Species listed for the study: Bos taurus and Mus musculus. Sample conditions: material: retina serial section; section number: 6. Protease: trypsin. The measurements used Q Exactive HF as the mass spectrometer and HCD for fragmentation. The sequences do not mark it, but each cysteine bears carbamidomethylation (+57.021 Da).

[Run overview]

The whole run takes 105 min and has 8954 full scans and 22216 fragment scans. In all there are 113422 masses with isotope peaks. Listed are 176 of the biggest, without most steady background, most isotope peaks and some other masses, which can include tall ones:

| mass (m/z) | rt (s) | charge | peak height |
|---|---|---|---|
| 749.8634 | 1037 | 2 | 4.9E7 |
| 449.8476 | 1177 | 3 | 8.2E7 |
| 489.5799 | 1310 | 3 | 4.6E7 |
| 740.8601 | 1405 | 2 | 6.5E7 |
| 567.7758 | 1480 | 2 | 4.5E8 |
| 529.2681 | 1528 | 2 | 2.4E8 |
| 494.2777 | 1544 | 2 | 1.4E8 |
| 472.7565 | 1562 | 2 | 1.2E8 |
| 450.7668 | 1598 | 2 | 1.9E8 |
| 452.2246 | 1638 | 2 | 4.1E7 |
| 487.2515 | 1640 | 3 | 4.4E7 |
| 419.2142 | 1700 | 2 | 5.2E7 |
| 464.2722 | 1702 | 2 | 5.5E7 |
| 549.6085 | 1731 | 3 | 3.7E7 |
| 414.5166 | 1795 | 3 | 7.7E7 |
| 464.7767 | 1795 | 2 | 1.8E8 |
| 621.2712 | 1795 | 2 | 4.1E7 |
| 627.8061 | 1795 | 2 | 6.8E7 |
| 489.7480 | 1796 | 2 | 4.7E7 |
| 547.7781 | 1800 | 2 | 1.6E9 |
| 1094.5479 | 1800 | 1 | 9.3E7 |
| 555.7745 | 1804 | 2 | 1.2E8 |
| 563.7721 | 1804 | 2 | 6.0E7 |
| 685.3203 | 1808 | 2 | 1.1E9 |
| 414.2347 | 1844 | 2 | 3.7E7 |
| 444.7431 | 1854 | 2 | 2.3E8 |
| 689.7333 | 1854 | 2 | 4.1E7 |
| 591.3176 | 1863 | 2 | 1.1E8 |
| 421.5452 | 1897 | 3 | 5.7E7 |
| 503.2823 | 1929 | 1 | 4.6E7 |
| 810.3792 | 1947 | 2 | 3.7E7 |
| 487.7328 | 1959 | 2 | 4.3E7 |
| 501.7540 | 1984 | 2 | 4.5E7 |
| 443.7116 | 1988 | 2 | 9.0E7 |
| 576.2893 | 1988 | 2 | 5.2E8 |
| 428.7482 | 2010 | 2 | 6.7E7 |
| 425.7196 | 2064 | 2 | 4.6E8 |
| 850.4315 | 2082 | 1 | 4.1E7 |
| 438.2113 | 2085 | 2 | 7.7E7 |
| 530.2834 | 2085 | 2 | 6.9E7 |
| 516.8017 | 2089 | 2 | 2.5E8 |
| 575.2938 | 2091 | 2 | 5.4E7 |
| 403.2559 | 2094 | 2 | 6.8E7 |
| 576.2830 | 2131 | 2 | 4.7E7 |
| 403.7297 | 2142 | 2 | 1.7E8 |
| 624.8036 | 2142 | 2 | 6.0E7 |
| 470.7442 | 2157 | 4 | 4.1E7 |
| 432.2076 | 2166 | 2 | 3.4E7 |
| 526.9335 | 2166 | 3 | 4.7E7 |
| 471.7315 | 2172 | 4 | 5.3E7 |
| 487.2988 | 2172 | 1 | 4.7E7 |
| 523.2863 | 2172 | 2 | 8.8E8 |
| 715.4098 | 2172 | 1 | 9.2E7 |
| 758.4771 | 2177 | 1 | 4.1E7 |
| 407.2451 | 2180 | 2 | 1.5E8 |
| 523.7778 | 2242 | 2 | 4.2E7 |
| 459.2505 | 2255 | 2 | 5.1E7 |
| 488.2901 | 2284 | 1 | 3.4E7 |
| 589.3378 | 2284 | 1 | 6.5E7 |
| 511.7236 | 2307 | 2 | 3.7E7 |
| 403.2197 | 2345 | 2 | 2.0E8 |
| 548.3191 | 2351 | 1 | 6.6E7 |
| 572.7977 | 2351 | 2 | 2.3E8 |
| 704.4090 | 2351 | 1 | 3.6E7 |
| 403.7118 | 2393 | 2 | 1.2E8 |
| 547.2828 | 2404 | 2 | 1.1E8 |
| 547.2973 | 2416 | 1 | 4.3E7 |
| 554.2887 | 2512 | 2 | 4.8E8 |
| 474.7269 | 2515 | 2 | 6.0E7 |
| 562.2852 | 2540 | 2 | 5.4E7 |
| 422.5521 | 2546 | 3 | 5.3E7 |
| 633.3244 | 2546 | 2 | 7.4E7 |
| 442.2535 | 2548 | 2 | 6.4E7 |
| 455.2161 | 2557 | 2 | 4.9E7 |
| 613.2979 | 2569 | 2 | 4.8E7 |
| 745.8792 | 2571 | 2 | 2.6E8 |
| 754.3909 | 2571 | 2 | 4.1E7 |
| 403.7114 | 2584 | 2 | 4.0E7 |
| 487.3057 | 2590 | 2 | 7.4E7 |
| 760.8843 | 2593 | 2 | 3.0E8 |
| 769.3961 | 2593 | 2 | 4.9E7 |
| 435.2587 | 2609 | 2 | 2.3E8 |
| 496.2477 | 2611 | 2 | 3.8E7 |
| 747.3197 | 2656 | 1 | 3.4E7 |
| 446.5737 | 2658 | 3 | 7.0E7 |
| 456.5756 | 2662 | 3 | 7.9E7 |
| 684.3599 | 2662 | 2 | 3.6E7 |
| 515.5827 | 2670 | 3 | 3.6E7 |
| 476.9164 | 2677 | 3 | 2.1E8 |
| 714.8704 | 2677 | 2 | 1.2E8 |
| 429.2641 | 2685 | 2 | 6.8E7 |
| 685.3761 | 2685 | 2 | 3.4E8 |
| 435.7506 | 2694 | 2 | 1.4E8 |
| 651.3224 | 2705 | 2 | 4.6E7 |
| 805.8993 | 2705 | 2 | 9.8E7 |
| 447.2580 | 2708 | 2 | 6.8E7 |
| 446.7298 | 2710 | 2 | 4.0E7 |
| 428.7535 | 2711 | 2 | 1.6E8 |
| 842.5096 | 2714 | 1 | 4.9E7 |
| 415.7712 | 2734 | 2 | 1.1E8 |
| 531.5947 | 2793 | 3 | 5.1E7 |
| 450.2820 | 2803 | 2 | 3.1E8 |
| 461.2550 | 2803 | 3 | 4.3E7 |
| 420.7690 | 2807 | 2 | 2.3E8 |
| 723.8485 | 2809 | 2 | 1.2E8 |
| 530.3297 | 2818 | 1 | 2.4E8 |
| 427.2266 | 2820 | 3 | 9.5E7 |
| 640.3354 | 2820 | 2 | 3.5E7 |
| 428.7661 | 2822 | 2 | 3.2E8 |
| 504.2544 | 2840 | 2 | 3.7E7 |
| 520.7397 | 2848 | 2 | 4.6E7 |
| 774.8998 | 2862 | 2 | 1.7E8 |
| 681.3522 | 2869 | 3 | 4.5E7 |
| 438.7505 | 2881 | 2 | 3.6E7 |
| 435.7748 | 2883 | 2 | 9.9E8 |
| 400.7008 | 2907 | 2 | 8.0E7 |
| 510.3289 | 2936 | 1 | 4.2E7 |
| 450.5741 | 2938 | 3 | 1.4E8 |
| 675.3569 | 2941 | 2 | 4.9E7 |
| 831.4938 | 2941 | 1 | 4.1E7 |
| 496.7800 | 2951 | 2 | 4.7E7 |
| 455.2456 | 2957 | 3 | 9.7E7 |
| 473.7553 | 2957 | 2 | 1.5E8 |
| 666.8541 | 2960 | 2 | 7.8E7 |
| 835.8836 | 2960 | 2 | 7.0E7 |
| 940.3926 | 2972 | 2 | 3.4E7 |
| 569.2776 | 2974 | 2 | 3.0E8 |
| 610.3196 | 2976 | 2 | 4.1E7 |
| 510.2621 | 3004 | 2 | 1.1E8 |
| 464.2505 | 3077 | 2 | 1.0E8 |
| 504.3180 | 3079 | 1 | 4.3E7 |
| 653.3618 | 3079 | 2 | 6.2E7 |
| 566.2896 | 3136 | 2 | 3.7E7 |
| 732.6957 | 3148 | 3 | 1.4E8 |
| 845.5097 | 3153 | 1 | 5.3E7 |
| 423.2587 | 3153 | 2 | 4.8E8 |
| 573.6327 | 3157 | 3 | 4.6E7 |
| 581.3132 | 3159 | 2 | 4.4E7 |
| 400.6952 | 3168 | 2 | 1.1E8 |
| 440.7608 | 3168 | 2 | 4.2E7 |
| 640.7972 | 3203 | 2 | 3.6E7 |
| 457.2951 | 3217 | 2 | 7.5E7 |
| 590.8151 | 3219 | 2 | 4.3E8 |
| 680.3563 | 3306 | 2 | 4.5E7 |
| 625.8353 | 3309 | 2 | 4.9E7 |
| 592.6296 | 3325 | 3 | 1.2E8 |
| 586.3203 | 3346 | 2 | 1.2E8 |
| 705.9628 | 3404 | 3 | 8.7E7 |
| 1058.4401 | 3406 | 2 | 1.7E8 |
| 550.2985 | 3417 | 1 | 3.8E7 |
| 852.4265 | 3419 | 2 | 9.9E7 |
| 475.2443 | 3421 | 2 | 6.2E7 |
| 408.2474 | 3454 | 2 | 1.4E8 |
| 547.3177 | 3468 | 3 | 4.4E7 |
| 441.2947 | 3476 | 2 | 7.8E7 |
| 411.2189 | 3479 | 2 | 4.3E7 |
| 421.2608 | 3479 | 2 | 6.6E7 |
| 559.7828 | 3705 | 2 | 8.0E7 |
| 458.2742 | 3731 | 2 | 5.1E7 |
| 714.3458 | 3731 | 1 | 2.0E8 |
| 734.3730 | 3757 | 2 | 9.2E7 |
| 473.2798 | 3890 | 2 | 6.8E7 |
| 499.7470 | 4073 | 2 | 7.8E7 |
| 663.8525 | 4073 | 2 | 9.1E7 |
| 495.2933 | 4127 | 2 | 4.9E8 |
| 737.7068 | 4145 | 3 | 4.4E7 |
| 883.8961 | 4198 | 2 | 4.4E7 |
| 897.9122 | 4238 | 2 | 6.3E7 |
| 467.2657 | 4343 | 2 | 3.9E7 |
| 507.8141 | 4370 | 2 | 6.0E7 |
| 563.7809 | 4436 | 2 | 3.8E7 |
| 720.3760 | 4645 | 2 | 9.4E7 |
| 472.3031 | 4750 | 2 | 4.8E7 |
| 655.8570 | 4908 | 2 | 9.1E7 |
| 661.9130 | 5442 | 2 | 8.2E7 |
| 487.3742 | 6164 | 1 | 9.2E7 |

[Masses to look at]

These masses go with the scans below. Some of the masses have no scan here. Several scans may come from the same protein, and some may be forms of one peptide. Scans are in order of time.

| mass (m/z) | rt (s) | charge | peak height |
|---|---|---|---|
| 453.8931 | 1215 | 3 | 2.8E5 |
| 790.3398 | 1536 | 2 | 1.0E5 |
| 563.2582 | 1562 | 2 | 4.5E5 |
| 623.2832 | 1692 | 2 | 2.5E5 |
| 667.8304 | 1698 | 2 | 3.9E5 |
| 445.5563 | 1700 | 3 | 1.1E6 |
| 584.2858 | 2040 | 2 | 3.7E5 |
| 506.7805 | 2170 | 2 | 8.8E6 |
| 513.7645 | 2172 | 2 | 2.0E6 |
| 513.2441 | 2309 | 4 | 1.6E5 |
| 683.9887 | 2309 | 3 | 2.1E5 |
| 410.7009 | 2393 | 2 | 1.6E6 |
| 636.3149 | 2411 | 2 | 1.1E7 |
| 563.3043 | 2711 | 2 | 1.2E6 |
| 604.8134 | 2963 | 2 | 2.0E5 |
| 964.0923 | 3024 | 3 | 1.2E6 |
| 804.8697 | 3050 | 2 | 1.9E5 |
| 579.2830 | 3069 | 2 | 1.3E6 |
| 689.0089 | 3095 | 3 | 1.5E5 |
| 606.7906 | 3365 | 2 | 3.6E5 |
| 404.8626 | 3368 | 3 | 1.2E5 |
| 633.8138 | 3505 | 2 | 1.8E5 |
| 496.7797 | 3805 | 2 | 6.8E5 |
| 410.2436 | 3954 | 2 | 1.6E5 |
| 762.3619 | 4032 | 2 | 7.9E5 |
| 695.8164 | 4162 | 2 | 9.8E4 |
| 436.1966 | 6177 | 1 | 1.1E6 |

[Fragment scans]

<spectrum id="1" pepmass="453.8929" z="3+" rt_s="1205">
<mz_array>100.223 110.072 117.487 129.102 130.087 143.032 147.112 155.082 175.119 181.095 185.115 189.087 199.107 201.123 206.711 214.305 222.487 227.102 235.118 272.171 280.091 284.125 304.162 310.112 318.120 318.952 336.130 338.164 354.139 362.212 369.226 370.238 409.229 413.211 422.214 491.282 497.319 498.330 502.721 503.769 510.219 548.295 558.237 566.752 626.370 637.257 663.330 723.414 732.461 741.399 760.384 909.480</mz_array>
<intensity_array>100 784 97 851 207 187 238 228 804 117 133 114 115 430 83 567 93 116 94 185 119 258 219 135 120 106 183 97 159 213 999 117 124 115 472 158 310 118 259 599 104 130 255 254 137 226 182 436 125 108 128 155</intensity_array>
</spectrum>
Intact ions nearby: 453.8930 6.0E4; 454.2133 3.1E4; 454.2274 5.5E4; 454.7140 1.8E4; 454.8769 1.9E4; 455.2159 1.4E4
Identified fragments:
110.072: H immonium
155.082: int. PG
175.119: y1
185.115: y3^2
189.087: a2
199.107: int. EP-28
227.102: int. EP
235.118: int. HP
272.171: y2
284.125: int. PGE
336.130: b3-18
354.139: b3
362.212: y6^2
369.226: y3
497.319: y4
503.769: y9^2
510.219: int. PGEPE
626.370: y5
637.257: b6
723.414: y6
909.480: y8
Call: DTHPGEPEKPPR
How sure: 99%
Other candidates: none

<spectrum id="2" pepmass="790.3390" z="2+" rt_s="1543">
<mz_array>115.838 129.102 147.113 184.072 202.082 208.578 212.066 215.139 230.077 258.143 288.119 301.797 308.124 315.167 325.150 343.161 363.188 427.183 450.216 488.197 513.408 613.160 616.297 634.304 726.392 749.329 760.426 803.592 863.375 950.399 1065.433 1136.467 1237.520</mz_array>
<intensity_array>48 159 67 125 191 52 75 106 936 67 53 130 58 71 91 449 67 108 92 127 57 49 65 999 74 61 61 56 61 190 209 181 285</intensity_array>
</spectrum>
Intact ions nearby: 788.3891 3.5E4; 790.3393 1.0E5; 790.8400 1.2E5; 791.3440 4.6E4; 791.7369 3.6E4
Identified fragments:
129.102: y1-18
147.113: y1
202.082: a2
212.066: b2-18
215.139: int. IT
230.077: b2
288.119: int. TAD
315.167: a3
325.150: b3-18
343.161: b3
363.188: y3
427.183: b4-17
450.216: y4
488.197: int. PSSTD
616.297: y6-18
634.304: y6
749.329: y7
863.375: y8
950.399: y9
1065.433: y10
1136.467: y11
1237.520: y12
Call: NDITADSNDPSSTDK
How sure: 99%
Other candidates: none

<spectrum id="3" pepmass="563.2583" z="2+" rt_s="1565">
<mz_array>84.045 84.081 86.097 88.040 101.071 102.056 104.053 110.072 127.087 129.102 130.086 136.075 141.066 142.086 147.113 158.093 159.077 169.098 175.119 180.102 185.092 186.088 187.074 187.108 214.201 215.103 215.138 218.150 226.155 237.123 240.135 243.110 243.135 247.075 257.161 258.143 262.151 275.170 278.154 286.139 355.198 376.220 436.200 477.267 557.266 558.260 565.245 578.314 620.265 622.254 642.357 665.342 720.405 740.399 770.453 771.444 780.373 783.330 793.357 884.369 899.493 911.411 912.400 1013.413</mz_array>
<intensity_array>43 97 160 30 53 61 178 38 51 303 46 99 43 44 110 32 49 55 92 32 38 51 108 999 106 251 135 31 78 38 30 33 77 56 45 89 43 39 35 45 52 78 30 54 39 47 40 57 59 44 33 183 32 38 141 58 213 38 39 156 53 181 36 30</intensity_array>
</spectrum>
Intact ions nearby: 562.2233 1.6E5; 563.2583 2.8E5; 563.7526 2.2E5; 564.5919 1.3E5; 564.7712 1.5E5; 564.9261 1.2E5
Identified fragments:
84.045: Q-17 immonium
84.081: K-17 immonium
88.040: a1
101.071: Q immonium
104.053: M immonium
129.102: y1-18
130.086: y1-17
147.113: y1
187.108: a2
215.103: b2
247.075: int. MD
257.161: y2-18
258.143: y2-17
275.170: y2
376.220: y3
477.267: y4
578.314: y5
665.342: y6
780.373: y7
911.411: y8
Call: DVMDSTTTQK
How sure: 99%
Other candidates: none

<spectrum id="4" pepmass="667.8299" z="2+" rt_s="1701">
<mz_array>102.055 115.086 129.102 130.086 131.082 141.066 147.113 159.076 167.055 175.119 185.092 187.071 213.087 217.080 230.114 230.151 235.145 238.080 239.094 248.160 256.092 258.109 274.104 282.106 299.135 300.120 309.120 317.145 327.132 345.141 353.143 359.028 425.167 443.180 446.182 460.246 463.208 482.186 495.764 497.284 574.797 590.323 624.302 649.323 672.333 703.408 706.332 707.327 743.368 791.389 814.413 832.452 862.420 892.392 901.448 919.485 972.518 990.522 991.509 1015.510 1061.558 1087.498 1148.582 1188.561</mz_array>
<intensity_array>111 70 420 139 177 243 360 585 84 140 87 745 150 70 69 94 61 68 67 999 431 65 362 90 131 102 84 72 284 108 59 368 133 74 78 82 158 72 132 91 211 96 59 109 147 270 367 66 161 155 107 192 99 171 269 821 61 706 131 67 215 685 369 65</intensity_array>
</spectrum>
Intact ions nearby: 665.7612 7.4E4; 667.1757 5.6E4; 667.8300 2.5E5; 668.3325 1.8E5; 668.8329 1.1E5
Identified fragments:
102.055: E immonium
129.102: y1-18
130.086: y1-17
147.113: y1
159.076: a2
187.071: b2
217.080: int. ES
230.114: int. SAA
230.151: y2-18
248.160: y2
256.092: b3-18
274.104: b3
317.145: a4
327.132: b4-18
345.141: b4
460.246: y8^2
495.764: y9^2
574.797: y11^2
590.323: y5
703.408: y6
832.452: y7
919.485: y8
972.518: y9-18
990.522: y9
1061.558: y10
1087.498: b11
1148.582: y11
Call: GESAASEIRADTK
How sure: 99%
Other candidates: none

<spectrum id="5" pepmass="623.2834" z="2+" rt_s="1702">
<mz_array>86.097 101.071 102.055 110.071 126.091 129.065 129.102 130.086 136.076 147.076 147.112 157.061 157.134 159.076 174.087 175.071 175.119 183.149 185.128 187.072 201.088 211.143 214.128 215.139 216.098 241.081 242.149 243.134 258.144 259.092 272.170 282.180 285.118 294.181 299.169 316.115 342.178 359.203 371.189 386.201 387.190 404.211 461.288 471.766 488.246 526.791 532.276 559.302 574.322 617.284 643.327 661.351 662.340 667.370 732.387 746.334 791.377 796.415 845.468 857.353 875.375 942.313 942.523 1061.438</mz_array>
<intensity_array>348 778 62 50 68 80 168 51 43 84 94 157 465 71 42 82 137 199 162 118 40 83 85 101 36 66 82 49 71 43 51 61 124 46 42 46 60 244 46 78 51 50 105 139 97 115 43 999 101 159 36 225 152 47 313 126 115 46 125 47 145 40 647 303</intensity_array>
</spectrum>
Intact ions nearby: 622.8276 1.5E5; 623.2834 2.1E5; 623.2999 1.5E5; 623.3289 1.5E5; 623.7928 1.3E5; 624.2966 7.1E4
Identified fragments:
86.097: L/I immonium
102.055: E immonium
157.134: a2
175.119: y1
185.128: b2
242.149: b3
316.115: int. GEE
342.178: y3-17
359.203: y3
371.189: b4
488.246: y4
617.284: y5
746.334: y6
875.375: y7
1061.438: y9
Call: ALGEEEEEPSR
How sure: 99%
Other candidates: none

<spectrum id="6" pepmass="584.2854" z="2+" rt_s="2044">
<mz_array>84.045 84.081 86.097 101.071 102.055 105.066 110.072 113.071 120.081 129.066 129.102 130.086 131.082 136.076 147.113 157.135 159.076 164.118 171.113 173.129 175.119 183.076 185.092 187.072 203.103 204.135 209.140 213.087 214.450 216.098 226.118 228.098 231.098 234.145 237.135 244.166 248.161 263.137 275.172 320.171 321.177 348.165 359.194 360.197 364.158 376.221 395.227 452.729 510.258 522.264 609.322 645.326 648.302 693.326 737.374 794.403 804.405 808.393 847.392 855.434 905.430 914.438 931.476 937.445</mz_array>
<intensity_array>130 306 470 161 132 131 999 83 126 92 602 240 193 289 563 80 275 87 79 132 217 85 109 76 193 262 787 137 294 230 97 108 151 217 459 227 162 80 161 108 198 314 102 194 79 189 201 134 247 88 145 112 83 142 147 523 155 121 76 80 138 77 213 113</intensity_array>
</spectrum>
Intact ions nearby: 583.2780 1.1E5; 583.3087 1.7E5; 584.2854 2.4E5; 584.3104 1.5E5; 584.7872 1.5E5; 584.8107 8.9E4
Identified fragments:
84.045: Q-17 immonium
84.081: K-17 immonium
101.071: Q immonium
120.081: F immonium
129.102: y1-18
130.086: y1-17
131.082: a2
147.113: y1
159.076: b2
228.098: b3-18
248.161: y2
395.227: y3
452.729: y9-18^2
510.258: y4
609.322: y5
737.374: y7
794.403: y8
905.430: y9-17
Call: ASSQGGAVDFTK
How sure: 99%
Other candidates: none
Probable second peptide in the scan: HVGDLGNVTAGK, 2+, precursor 584.31. Ions: y2 204.135, b2 237.135, y3 275.172, y4 376.221, b5 522.264, b7 693.326, y10 931.476

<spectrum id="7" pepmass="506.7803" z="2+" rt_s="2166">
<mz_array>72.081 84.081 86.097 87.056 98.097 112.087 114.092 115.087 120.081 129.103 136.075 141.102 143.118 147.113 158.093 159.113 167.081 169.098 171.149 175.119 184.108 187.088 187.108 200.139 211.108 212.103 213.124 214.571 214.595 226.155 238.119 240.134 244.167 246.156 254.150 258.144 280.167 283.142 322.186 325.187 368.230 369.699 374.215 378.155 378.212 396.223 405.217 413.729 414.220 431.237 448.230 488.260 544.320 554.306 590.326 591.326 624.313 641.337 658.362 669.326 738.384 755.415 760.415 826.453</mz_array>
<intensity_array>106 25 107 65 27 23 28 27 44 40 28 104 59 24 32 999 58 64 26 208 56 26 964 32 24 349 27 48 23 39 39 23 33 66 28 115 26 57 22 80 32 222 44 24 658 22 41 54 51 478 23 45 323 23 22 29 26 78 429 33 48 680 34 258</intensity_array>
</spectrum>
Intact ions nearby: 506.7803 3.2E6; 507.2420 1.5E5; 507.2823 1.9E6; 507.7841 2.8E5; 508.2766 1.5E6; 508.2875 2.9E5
Identified fragments:
72.081: V immonium
86.097: L/I immonium
87.056: N immonium
112.087: R-17 immonium
158.093: y1-17
159.113: a2
169.098: b2-18
175.119: y1
184.108: int. PN-28
187.108: b2
212.103: int. PN
240.134: b3-18
246.156: y2
258.144: b3
283.142: int. APN
325.187: int. PNL
369.699: y7-17^2
374.215: y3
378.212: y7^2
396.223: int. APNL
405.217: y8-17^2
413.729: y8^2
431.237: y4
544.320: y5
641.337: y6-17
658.362: y6
738.384: y7-17
755.415: y7
826.453: y8
Call: SVAPNLGQAR
How sure: 99%
Other candidates: none

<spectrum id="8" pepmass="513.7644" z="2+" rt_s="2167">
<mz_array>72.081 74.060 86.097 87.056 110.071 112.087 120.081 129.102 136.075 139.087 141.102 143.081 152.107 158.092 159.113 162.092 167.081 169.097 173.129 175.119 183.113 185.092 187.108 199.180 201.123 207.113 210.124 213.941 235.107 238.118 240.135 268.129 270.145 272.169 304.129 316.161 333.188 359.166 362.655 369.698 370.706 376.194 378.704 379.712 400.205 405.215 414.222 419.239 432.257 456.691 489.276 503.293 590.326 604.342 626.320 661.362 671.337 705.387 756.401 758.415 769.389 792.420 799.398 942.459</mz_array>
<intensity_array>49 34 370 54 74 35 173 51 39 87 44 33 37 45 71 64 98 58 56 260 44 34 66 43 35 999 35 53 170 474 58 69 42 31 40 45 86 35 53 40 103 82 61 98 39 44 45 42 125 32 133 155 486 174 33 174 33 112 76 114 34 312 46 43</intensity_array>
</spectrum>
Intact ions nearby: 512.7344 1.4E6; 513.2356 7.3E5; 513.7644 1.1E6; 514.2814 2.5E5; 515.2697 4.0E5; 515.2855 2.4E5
Identified fragments:
72.081: V immonium
74.060: T immonium
112.087: R-17 immonium
120.081: F immonium
158.092: y1-17
159.113: int. VS-28
169.097: int. VS-18
175.119: y1
187.108: int. VS
207.113: a2
235.107: b2
304.129: b3-18
316.161: y3-17
333.188: y3
432.257: y4
503.293: y5
604.342: y6
705.387: y7
792.420: y8
Call: SFSTTAVSAR
How sure: 99%
Other candidates: none

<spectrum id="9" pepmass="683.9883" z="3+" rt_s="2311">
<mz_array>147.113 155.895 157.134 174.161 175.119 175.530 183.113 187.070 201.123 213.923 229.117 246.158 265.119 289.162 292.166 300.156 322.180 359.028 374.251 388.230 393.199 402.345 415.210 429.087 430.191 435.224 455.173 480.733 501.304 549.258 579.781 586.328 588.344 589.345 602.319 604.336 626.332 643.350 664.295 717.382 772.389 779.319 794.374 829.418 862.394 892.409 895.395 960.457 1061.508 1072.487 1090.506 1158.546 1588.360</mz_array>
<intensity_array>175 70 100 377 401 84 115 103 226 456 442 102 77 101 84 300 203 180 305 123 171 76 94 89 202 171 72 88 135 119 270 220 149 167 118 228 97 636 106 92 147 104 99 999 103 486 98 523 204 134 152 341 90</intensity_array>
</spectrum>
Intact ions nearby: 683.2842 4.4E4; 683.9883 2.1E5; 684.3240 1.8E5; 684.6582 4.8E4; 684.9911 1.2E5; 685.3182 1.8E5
Identified fragments:
175.119: y1
187.070: int. DA
201.123: a2
229.117: b2
246.158: y2
292.166: int. YK
300.156: b3
322.180: y6^2
374.251: y3
415.210: y8^2
430.191: int. KADD
480.733: y9^2
579.781: y11^2
586.328: y5
626.332: y6-17
643.350: y6
772.389: y7
794.374: y15^2
829.418: y8
892.409: b8
960.457: y9
1061.508: y10
1072.487: b10-18
1090.506: b10
1158.546: y11
Call: LDAYKADDPTMGEGPDKAR
How sure: 99%
Other candidates: none

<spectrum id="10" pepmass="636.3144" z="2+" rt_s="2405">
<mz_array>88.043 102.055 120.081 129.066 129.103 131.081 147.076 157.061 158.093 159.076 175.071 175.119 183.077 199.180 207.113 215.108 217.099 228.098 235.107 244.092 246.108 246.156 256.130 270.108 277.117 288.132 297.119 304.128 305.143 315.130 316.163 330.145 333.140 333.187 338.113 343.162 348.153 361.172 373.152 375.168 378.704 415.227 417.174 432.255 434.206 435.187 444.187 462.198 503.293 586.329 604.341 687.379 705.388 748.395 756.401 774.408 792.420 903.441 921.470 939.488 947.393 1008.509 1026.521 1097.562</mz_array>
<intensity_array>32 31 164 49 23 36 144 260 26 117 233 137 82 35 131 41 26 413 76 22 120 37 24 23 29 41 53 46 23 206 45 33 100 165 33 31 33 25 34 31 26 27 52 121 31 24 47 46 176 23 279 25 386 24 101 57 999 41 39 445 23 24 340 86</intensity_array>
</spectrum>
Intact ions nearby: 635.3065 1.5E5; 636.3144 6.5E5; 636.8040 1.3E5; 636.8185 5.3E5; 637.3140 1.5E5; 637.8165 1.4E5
Against scan 8, the neutral mass is about 245.10 Da heavier. The peaks in common include that scan's y1, y3, y4, y5, y6, y7 and y8.
Identified fragments:
120.081: F immonium
131.081: int. SA-28
147.076: a2
157.061: b2-18
158.093: y1-17
159.076: int. SA
175.071: b2
175.119: y1
207.113: int. SF-28
217.099: int. SF-18
228.098: b3-18
235.107: int. SF
246.108: b3
246.156: y2
305.143: a4
315.130: b4-18
316.163: y3-17
333.140: b4
333.187: y3
361.172: int. STTA
415.227: y4-17
432.255: y4
462.198: b5-18
503.293: y5
586.329: y6-18
604.341: y6
687.379: y7-18
705.388: y7
774.408: y8-18
792.420: y8
921.470: y9-18
939.488: y9
1008.509: y10-18
1026.521: y10
1097.562: y11
Call: SSASFSTTAVSAR
How sure: 99%
Other candidates: none

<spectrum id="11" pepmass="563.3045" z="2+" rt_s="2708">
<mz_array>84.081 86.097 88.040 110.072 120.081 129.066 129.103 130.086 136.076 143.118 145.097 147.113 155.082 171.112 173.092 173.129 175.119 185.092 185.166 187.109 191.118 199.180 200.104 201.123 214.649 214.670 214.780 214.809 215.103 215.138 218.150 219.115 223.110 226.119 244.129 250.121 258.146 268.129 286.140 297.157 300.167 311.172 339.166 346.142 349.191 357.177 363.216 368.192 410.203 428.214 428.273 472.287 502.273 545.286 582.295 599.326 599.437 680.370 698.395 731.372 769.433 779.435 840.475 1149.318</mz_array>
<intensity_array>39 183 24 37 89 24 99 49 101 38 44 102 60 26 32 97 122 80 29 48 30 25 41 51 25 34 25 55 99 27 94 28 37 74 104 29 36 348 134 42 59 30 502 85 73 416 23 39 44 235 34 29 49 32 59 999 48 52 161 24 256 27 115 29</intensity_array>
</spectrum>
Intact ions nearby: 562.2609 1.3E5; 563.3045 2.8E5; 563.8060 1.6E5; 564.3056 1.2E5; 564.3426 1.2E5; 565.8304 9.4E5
Identified fragments:
129.066: int. GA
143.118: int. AV-28
145.097: int. AT-28
155.082: int. PG
171.112: int. AV
173.092: int. AT
175.119: y1
185.092: b2
200.104: int. GAA
226.119: int. PGA
244.129: int. ATA
258.146: a3
268.129: b3-18
286.140: b3
297.157: int. PGAA
300.167: y7^2
339.166: b4-18
357.177: b4
368.192: int. PGAAA
410.203: b5-18
428.214: b5
502.273: y6
582.295: y7-17
599.326: y7
698.395: y8
769.433: y9
840.475: y10
Call: (ac)-AATAAVPGAAAGR
How sure: 99%
Other candidates: none

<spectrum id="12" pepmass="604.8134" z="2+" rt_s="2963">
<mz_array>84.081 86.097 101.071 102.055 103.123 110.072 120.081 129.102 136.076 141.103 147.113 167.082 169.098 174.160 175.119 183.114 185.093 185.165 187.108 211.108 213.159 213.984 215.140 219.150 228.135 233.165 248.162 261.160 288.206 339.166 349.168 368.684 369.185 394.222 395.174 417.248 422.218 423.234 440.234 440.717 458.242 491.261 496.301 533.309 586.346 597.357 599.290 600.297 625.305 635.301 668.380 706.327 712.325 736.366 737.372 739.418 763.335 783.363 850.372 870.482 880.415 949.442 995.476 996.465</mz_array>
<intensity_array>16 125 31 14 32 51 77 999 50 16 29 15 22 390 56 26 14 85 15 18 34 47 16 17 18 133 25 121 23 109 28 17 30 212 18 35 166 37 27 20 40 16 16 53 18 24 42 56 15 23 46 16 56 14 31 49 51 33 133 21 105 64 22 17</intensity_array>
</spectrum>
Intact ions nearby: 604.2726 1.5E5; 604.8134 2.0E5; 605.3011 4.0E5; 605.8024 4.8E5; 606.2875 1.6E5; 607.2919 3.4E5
Identified fragments:
86.097: L/I immonium
101.071: Q immonium
110.072: H immonium
175.119: y1
183.114: a2
211.108: b2
339.166: b3
496.301: y4
597.357: y5
668.380: y6
739.418: y7
850.372: b8
Call: (pyro)-QVQMAATHIAR
How sure: 99%
Other candidates: none

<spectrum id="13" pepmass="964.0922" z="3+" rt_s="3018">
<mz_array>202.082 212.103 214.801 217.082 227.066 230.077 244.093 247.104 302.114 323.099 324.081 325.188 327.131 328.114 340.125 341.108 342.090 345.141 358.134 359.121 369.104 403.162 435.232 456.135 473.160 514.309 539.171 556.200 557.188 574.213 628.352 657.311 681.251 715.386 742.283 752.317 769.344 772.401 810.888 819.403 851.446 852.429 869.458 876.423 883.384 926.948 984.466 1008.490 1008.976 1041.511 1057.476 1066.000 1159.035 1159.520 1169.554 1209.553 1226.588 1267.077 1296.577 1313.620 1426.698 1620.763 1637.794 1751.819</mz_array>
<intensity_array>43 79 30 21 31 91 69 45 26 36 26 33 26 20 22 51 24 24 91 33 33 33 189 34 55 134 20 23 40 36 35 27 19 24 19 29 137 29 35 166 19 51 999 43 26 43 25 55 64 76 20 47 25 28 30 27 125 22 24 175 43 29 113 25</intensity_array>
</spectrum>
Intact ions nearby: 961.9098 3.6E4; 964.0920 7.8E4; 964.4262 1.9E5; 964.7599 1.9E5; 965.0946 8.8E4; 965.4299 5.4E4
Identified fragments:
202.082: a2
212.103: int. NP
217.082: int. DT
230.077: b2
244.093: int. DQ
302.114: int. WD
325.188: int. PNL
327.131: int. GDPG
340.125: b3-18
341.108: b3-17
345.141: int. QDT
358.134: b3
359.121: int. DQD
403.162: int. DTW
435.232: y8^2
456.135: b4-17
473.160: b4
514.309: y4
556.200: b5-18
557.188: b5-17
574.213: b5
628.352: y5
657.311: y13^2
715.386: y6
742.283: b6-18
772.401: y7
810.888: y16-17^2
819.403: y16^2
851.446: y8-18
852.429: y8-17
869.458: y8
876.423: y17^2
926.948: y18^2
1008.490: y19^2
1041.511: y10
1057.476: y20-17^2
1066.000: y20^2
1159.035: y21^2
1169.554: y11
1209.553: y22^2
1226.588: y12
1267.077: y23^2
1296.577: y13-17
1313.620: y13
1426.698: y14
1620.763: y16-17
1637.794: y16
1751.819: y17
Call: NDQDTWDYTNPNLSGQGDPGSNPNKR
How sure: 99%
Other candidates: none

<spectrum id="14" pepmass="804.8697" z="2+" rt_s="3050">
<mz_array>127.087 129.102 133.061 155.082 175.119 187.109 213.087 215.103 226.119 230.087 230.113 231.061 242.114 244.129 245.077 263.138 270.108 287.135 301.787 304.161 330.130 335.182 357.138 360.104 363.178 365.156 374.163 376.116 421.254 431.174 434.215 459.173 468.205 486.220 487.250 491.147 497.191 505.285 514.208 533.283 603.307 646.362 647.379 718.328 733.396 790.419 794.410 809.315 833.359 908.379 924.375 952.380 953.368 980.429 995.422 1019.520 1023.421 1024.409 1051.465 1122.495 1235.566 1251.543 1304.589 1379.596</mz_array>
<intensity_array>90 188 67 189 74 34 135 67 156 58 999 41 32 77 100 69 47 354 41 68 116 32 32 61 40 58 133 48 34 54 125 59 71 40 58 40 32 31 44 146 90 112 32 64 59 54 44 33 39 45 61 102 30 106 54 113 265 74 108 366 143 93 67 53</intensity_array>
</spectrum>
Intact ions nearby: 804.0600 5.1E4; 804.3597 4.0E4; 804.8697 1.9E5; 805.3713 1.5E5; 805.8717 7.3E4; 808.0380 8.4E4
Identified fragments:
127.087: int. GP-28
133.061: y1
155.082: int. GP
187.109: a2
213.087: y2-17
215.103: b2
226.119: int. PQ
230.113: y2
231.061: int. DD
242.114: int. SGP
245.077: int. DE
270.108: y3-17
287.135: y3
330.130: b3
357.138: y4-17
360.104: int. DDE
363.178: int. PQH
374.163: y4
376.116: int. DEM
421.254: int. HAVL
431.174: a4
434.215: int. PQHA
459.173: b4
487.250: y5
491.147: int. DDEM
533.283: int. PQHAV
646.362: int. PQHAVL
794.410: y8
952.380: b8
995.422: a9
1019.520: y10
1023.421: b9
1122.495: b10
1235.566: b11
1304.589: b12-18
Call: VDDEMPQHAVLSGPN
How sure: 99%
Other candidates: none

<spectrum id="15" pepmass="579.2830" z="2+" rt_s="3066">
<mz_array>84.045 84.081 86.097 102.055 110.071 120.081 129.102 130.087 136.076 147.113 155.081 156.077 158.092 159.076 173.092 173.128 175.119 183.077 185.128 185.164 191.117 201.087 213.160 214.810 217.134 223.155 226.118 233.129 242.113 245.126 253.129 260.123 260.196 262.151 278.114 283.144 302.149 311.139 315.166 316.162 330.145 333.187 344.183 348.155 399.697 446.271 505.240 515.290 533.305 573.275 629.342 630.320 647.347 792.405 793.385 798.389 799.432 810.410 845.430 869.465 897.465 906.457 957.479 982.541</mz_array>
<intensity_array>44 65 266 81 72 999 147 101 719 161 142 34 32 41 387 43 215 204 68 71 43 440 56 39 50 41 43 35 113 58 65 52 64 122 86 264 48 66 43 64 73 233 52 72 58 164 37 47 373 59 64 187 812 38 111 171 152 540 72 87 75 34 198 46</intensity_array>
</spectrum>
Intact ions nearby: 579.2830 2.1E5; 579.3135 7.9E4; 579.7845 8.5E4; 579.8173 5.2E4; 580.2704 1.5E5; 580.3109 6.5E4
Identified fragments:
84.045: E-18 immonium
86.097: L/I immonium
102.055: a1
120.081: F immonium
136.076: Y immonium
158.092: y1-17
159.076: int. AS
173.092: a2
175.119: y1
183.077: b2-18
185.128: int. LA
201.087: b2
245.126: y2-17
262.151: y2
278.114: int. YN
283.144: int. FY-28
311.139: int. FY
315.166: int. NSL
316.162: y3-17
330.145: b3-18
333.187: y3
348.155: b3
446.271: y4
515.290: y5-18
533.305: y5
629.342: y6-18
630.320: y6-17
647.347: y6
792.405: y7-18
793.385: y7-17
810.410: y7
957.479: y8
Call: EAFYNSLASR
How sure: 99%
Other candidates: none

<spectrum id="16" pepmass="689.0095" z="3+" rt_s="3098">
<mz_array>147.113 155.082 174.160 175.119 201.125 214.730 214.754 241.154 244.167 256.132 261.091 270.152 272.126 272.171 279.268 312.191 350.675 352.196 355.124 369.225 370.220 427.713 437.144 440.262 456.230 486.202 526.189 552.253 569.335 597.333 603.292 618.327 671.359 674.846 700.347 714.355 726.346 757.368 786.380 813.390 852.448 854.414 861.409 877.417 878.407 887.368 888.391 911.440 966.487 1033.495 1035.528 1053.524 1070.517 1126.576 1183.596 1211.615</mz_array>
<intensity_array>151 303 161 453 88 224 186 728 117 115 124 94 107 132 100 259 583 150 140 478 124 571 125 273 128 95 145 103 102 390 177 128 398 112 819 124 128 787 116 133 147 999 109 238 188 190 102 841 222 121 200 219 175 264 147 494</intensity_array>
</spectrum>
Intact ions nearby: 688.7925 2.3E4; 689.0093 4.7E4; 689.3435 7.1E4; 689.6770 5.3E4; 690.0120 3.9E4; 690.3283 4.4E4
Identified fragments: none made
Call: unknown

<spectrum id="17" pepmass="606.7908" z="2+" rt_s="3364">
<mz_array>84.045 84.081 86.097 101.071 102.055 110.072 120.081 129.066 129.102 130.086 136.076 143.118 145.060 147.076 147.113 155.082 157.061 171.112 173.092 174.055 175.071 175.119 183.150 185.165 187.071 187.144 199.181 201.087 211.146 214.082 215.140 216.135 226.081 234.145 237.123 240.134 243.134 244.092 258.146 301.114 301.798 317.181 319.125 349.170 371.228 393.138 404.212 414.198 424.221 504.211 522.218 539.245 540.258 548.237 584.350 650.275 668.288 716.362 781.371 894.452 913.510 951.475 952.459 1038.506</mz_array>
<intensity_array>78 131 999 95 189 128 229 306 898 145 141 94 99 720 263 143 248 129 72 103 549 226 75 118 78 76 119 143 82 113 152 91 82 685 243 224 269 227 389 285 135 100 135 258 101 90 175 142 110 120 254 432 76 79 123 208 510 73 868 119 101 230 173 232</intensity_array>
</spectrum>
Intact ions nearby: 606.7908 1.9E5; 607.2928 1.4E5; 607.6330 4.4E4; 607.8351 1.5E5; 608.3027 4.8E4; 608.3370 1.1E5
Identified fragments:
84.045: E-18 immonium
84.081: K-17 immonium
86.097: L/I immonium
102.055: E immonium
129.102: y1-18
130.086: y1-17
143.118: int. GL-28
145.060: int. SG
147.076: a2
147.113: y1
157.061: b2-18
171.112: int. GL
175.071: b2
215.140: int. LE-28
216.135: y2-18
234.145: y2
240.134: int. SGL-18
243.134: int. LE
244.092: b3-18
258.146: int. SGL
301.114: b4-18
319.125: b4
349.170: y3
371.228: int. SGLL
393.138: int. W(kyn)DS
414.198: b5-18
522.218: y4-17
539.245: y4
548.237: int. LEW(kyn)D
650.275: y5-18
668.288: y5
781.371: y6
894.452: y7
951.475: y8
1038.506: y9
Call: SSSGLLEW(kyn)DSK
How sure: 90%
Other candidates: none

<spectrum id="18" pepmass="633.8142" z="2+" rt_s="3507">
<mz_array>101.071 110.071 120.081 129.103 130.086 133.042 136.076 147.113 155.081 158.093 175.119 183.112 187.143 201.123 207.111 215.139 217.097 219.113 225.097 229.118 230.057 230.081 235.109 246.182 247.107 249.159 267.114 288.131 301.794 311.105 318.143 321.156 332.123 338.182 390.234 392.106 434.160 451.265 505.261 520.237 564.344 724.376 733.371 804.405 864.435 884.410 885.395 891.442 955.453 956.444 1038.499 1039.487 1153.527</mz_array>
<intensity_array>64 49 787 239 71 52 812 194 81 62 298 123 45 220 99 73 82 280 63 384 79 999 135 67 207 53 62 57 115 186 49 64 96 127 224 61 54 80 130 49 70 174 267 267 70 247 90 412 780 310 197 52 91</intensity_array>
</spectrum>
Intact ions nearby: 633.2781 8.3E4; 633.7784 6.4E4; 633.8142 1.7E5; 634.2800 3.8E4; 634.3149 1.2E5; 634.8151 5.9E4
Identified fragments:
120.081: F immonium
129.103: y1-18
130.086: y1-17
147.113: y1
201.123: a2
229.118: b2
246.182: y2
390.234: y4
505.261: y5
733.371: y7
804.405: y8
891.442: y9
1038.499: y10
1153.527: y11
Call: LDFSAVEN(deam)GSVK
How sure: 99%
Other candidates: none

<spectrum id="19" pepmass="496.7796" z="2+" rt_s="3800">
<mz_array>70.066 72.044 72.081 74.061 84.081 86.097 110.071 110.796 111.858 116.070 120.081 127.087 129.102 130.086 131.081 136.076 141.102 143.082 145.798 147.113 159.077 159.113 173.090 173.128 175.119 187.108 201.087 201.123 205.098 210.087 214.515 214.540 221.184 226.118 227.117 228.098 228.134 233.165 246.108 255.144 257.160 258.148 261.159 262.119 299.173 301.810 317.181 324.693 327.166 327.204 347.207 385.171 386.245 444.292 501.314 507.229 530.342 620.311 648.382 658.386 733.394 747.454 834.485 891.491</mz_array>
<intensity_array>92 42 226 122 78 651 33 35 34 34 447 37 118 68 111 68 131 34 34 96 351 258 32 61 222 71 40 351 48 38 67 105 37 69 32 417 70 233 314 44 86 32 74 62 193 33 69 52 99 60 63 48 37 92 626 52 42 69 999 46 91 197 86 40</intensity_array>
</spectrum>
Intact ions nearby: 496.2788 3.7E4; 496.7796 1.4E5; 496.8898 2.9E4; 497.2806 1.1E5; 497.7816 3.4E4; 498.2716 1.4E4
Identified fragments:
72.081: V immonium
74.061: a1
86.097: L/I immonium
120.081: F immonium
131.081: a2
159.077: b2
159.113: int. SV-28
175.119: y1
187.108: int. SV
205.098: int. FG
228.098: b3-18
228.134: int. GGL
246.108: b3
257.160: y2-17
262.119: int. FGG
324.693: y6^2
327.166: b4-18
327.204: int. GGLV
444.292: y4
501.314: y5
648.382: y6
747.454: y7
834.485: y8
Call: TGSVFGGLVR
How sure: 99%
Other candidates: none

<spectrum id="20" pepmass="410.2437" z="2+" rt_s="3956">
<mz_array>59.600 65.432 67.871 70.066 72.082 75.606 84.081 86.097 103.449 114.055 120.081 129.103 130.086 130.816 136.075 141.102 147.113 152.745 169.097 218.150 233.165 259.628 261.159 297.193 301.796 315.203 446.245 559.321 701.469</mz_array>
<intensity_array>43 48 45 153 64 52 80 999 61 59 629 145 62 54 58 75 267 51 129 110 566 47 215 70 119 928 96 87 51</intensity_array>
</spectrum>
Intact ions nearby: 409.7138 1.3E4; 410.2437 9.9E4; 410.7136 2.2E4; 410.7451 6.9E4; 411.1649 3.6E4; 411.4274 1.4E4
Identified fragments:
70.066: P immonium
84.081: K-17 immonium
86.097: L/I immonium
120.081: F immonium
129.103: y1-18
130.086: y1-17
141.102: int. PA-28
147.113: y1
169.097: int. PA
218.150: y2
233.165: a2
261.159: b2
297.193: y3-18
315.203: y3
446.245: y4
Call: LFLMPAK
How sure: 99%
Other candidates: none

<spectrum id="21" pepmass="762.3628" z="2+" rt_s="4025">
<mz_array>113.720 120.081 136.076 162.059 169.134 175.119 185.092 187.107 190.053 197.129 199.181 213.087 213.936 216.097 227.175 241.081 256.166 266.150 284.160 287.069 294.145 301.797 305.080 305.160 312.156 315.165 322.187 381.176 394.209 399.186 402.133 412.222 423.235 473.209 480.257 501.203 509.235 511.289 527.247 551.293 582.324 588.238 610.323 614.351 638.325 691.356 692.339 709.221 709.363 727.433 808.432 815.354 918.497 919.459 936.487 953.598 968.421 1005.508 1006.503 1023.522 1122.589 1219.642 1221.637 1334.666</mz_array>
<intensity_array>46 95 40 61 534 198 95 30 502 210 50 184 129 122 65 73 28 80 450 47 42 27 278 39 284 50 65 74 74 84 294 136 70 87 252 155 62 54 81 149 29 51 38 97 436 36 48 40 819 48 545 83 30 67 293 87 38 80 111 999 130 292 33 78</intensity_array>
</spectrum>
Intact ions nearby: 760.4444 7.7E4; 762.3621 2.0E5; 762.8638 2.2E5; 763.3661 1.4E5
Identified fragments:
120.081: F immonium
162.059: a1
169.134: int. PV-28
175.119: y1
185.092: int. DP-28
187.107: int. VS
190.053: b1
197.129: int. PV
213.087: int. DP
216.097: int. SQ
241.081: b2-64
266.150: int. PVS-18
284.160: int. PVS
287.069: b2-18
305.080: b2
305.160: y2-17
312.156: int. DPV
315.165: int. VSQ
322.187: y2
399.186: int. DPVS
402.133: b3
412.222: int. PVSQ
423.235: y3
473.209: a4
480.257: y4
501.203: b4
511.289: int. PVSQV
551.293: y5
582.324: int. PVSQVA
588.238: b5
610.323: y12^2
638.325: y6
691.356: y7-18
692.339: y7-17
709.363: y7
808.432: y8
815.354: b7
919.459: y9-17
936.487: y9
1005.508: y10-18
1006.503: y10-17
1023.522: y10
1122.589: y11
1219.642: y12
1334.666: y13
Call: (ac)-M(ox)DPVSQVASAGTFR
How sure: 99%
Other candidates: none

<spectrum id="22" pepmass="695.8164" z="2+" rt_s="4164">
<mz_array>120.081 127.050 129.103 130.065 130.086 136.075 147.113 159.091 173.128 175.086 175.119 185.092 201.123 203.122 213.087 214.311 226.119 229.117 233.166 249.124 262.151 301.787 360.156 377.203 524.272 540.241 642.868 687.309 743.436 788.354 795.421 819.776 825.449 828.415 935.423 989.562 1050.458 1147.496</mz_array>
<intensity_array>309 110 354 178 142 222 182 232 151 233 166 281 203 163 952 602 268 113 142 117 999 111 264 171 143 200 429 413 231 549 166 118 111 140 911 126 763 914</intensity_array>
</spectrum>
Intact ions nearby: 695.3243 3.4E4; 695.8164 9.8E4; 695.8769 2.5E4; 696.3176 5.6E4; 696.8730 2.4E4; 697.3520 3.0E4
Identified fragments:
120.081: F immonium
127.050: b2-18
136.075: Y immonium
175.119: y1
185.092: int. PD-28
213.087: int. PD
226.119: b3-18
249.124: int. FT
262.151: y2
360.156: y3-17
540.241: y4
687.309: y5
788.354: y6
935.423: y7
1050.458: y8
1147.496: y9
Call: GSVPDFTFYDSR
How sure: 99%
Other candidates: none

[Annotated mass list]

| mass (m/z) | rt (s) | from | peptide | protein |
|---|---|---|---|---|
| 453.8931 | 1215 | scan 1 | DTHPGEPEKPPR | Myef2 |
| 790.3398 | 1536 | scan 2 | NDITADSNDPSSTDK | Scaf11 |
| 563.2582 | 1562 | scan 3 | DVMDSTTTQK | Prpf8 |
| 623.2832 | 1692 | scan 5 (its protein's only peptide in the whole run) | ALGEEEEEPSR | Znf428 (rests on one peptide) |
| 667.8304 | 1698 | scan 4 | GESAASEIRADTK | Rdh12 |
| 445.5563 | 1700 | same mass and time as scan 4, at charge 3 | GESAASEIRADTK | Rdh12 |
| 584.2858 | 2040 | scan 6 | ASSQGGAVDFTK | Slc4a5 |
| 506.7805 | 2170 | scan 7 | SVAPNLGQAR | Ctbp2 |
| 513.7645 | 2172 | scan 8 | SFSTTAVSAR | Stxbp1 |
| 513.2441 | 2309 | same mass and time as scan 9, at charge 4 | LDAYKADDPTMGEGPDKAR | Stxbp1 |
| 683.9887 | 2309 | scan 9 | LDAYKADDPTMGEGPDKAR | Stxbp1 |
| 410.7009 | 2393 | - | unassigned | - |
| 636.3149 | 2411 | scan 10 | SSASFSTTAVSAR | Stxbp1 |
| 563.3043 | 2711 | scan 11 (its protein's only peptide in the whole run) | (ac)-AATAAVPGAAAGR | Eif2b5 (rests on one peptide) |
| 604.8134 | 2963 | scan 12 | (pyro)-QVQMAATHIAR | Gtf2b |
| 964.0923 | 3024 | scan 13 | NDQDTWDYTNPNLSGQGDPGSNPNKR | Hnrnpl |
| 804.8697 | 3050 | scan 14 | VDDEMPQHAVLSGPN | Cadm1 |
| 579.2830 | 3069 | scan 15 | EAFYNSLASR | Ctbp2 (or a close relative) |
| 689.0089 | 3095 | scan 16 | unassigned | - |
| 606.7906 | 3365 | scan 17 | SSSGLLEW(kyn)DSK | Hnrnpl |
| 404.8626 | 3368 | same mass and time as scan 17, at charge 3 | SSSGLLEW(kyn)DSK | Hnrnpl |
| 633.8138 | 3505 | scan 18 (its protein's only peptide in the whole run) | LDFSAVEN(deam)GSVK | Vrk1 (rests on one peptide) |
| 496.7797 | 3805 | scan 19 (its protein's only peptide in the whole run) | TGSVFGGLVR | Slc4a3 (rests on one peptide) |
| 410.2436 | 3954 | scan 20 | LFLMPAK | Slc4a5 |
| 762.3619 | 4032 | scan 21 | (ac)-M(ox)DPVSQVASAGTFR | Synpr |
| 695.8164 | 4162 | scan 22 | GSVPDFTFYDSR | Ctbp2 (or a close relative) |
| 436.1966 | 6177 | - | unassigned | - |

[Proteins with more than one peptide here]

- Scans 6 and 20: 2 peptides of Electrogenic sodium bicarbonate cotransporter 4 (Slc4a5, E9Q3M5). These scans cover residues 76-87 and 971-977 of its 1116 residues.
- Scans 7, 15 and 22: 3 peptides of Isoform 2 of C-terminal-binding protein 2 (Ctbp2, P56546-2). These scans cover residues 65-74, 76-87 and 325-334 of its 988 residues. 2 of the peptides could also come from a close relative.
- Scans 8, 9 and 10: 3 peptides of Syntaxin-binding protein 1 (Stxbp1, O08599). These scans cover residues 209-227 and 506-518 of its 594 residues.
- Scans 13 and 17: 2 peptides of Heterogeneous nuclear ribonucleoprotein L (Hnrnpl, Q8R081). These scans cover residues 275-300 and 539-549 of its 586 residues.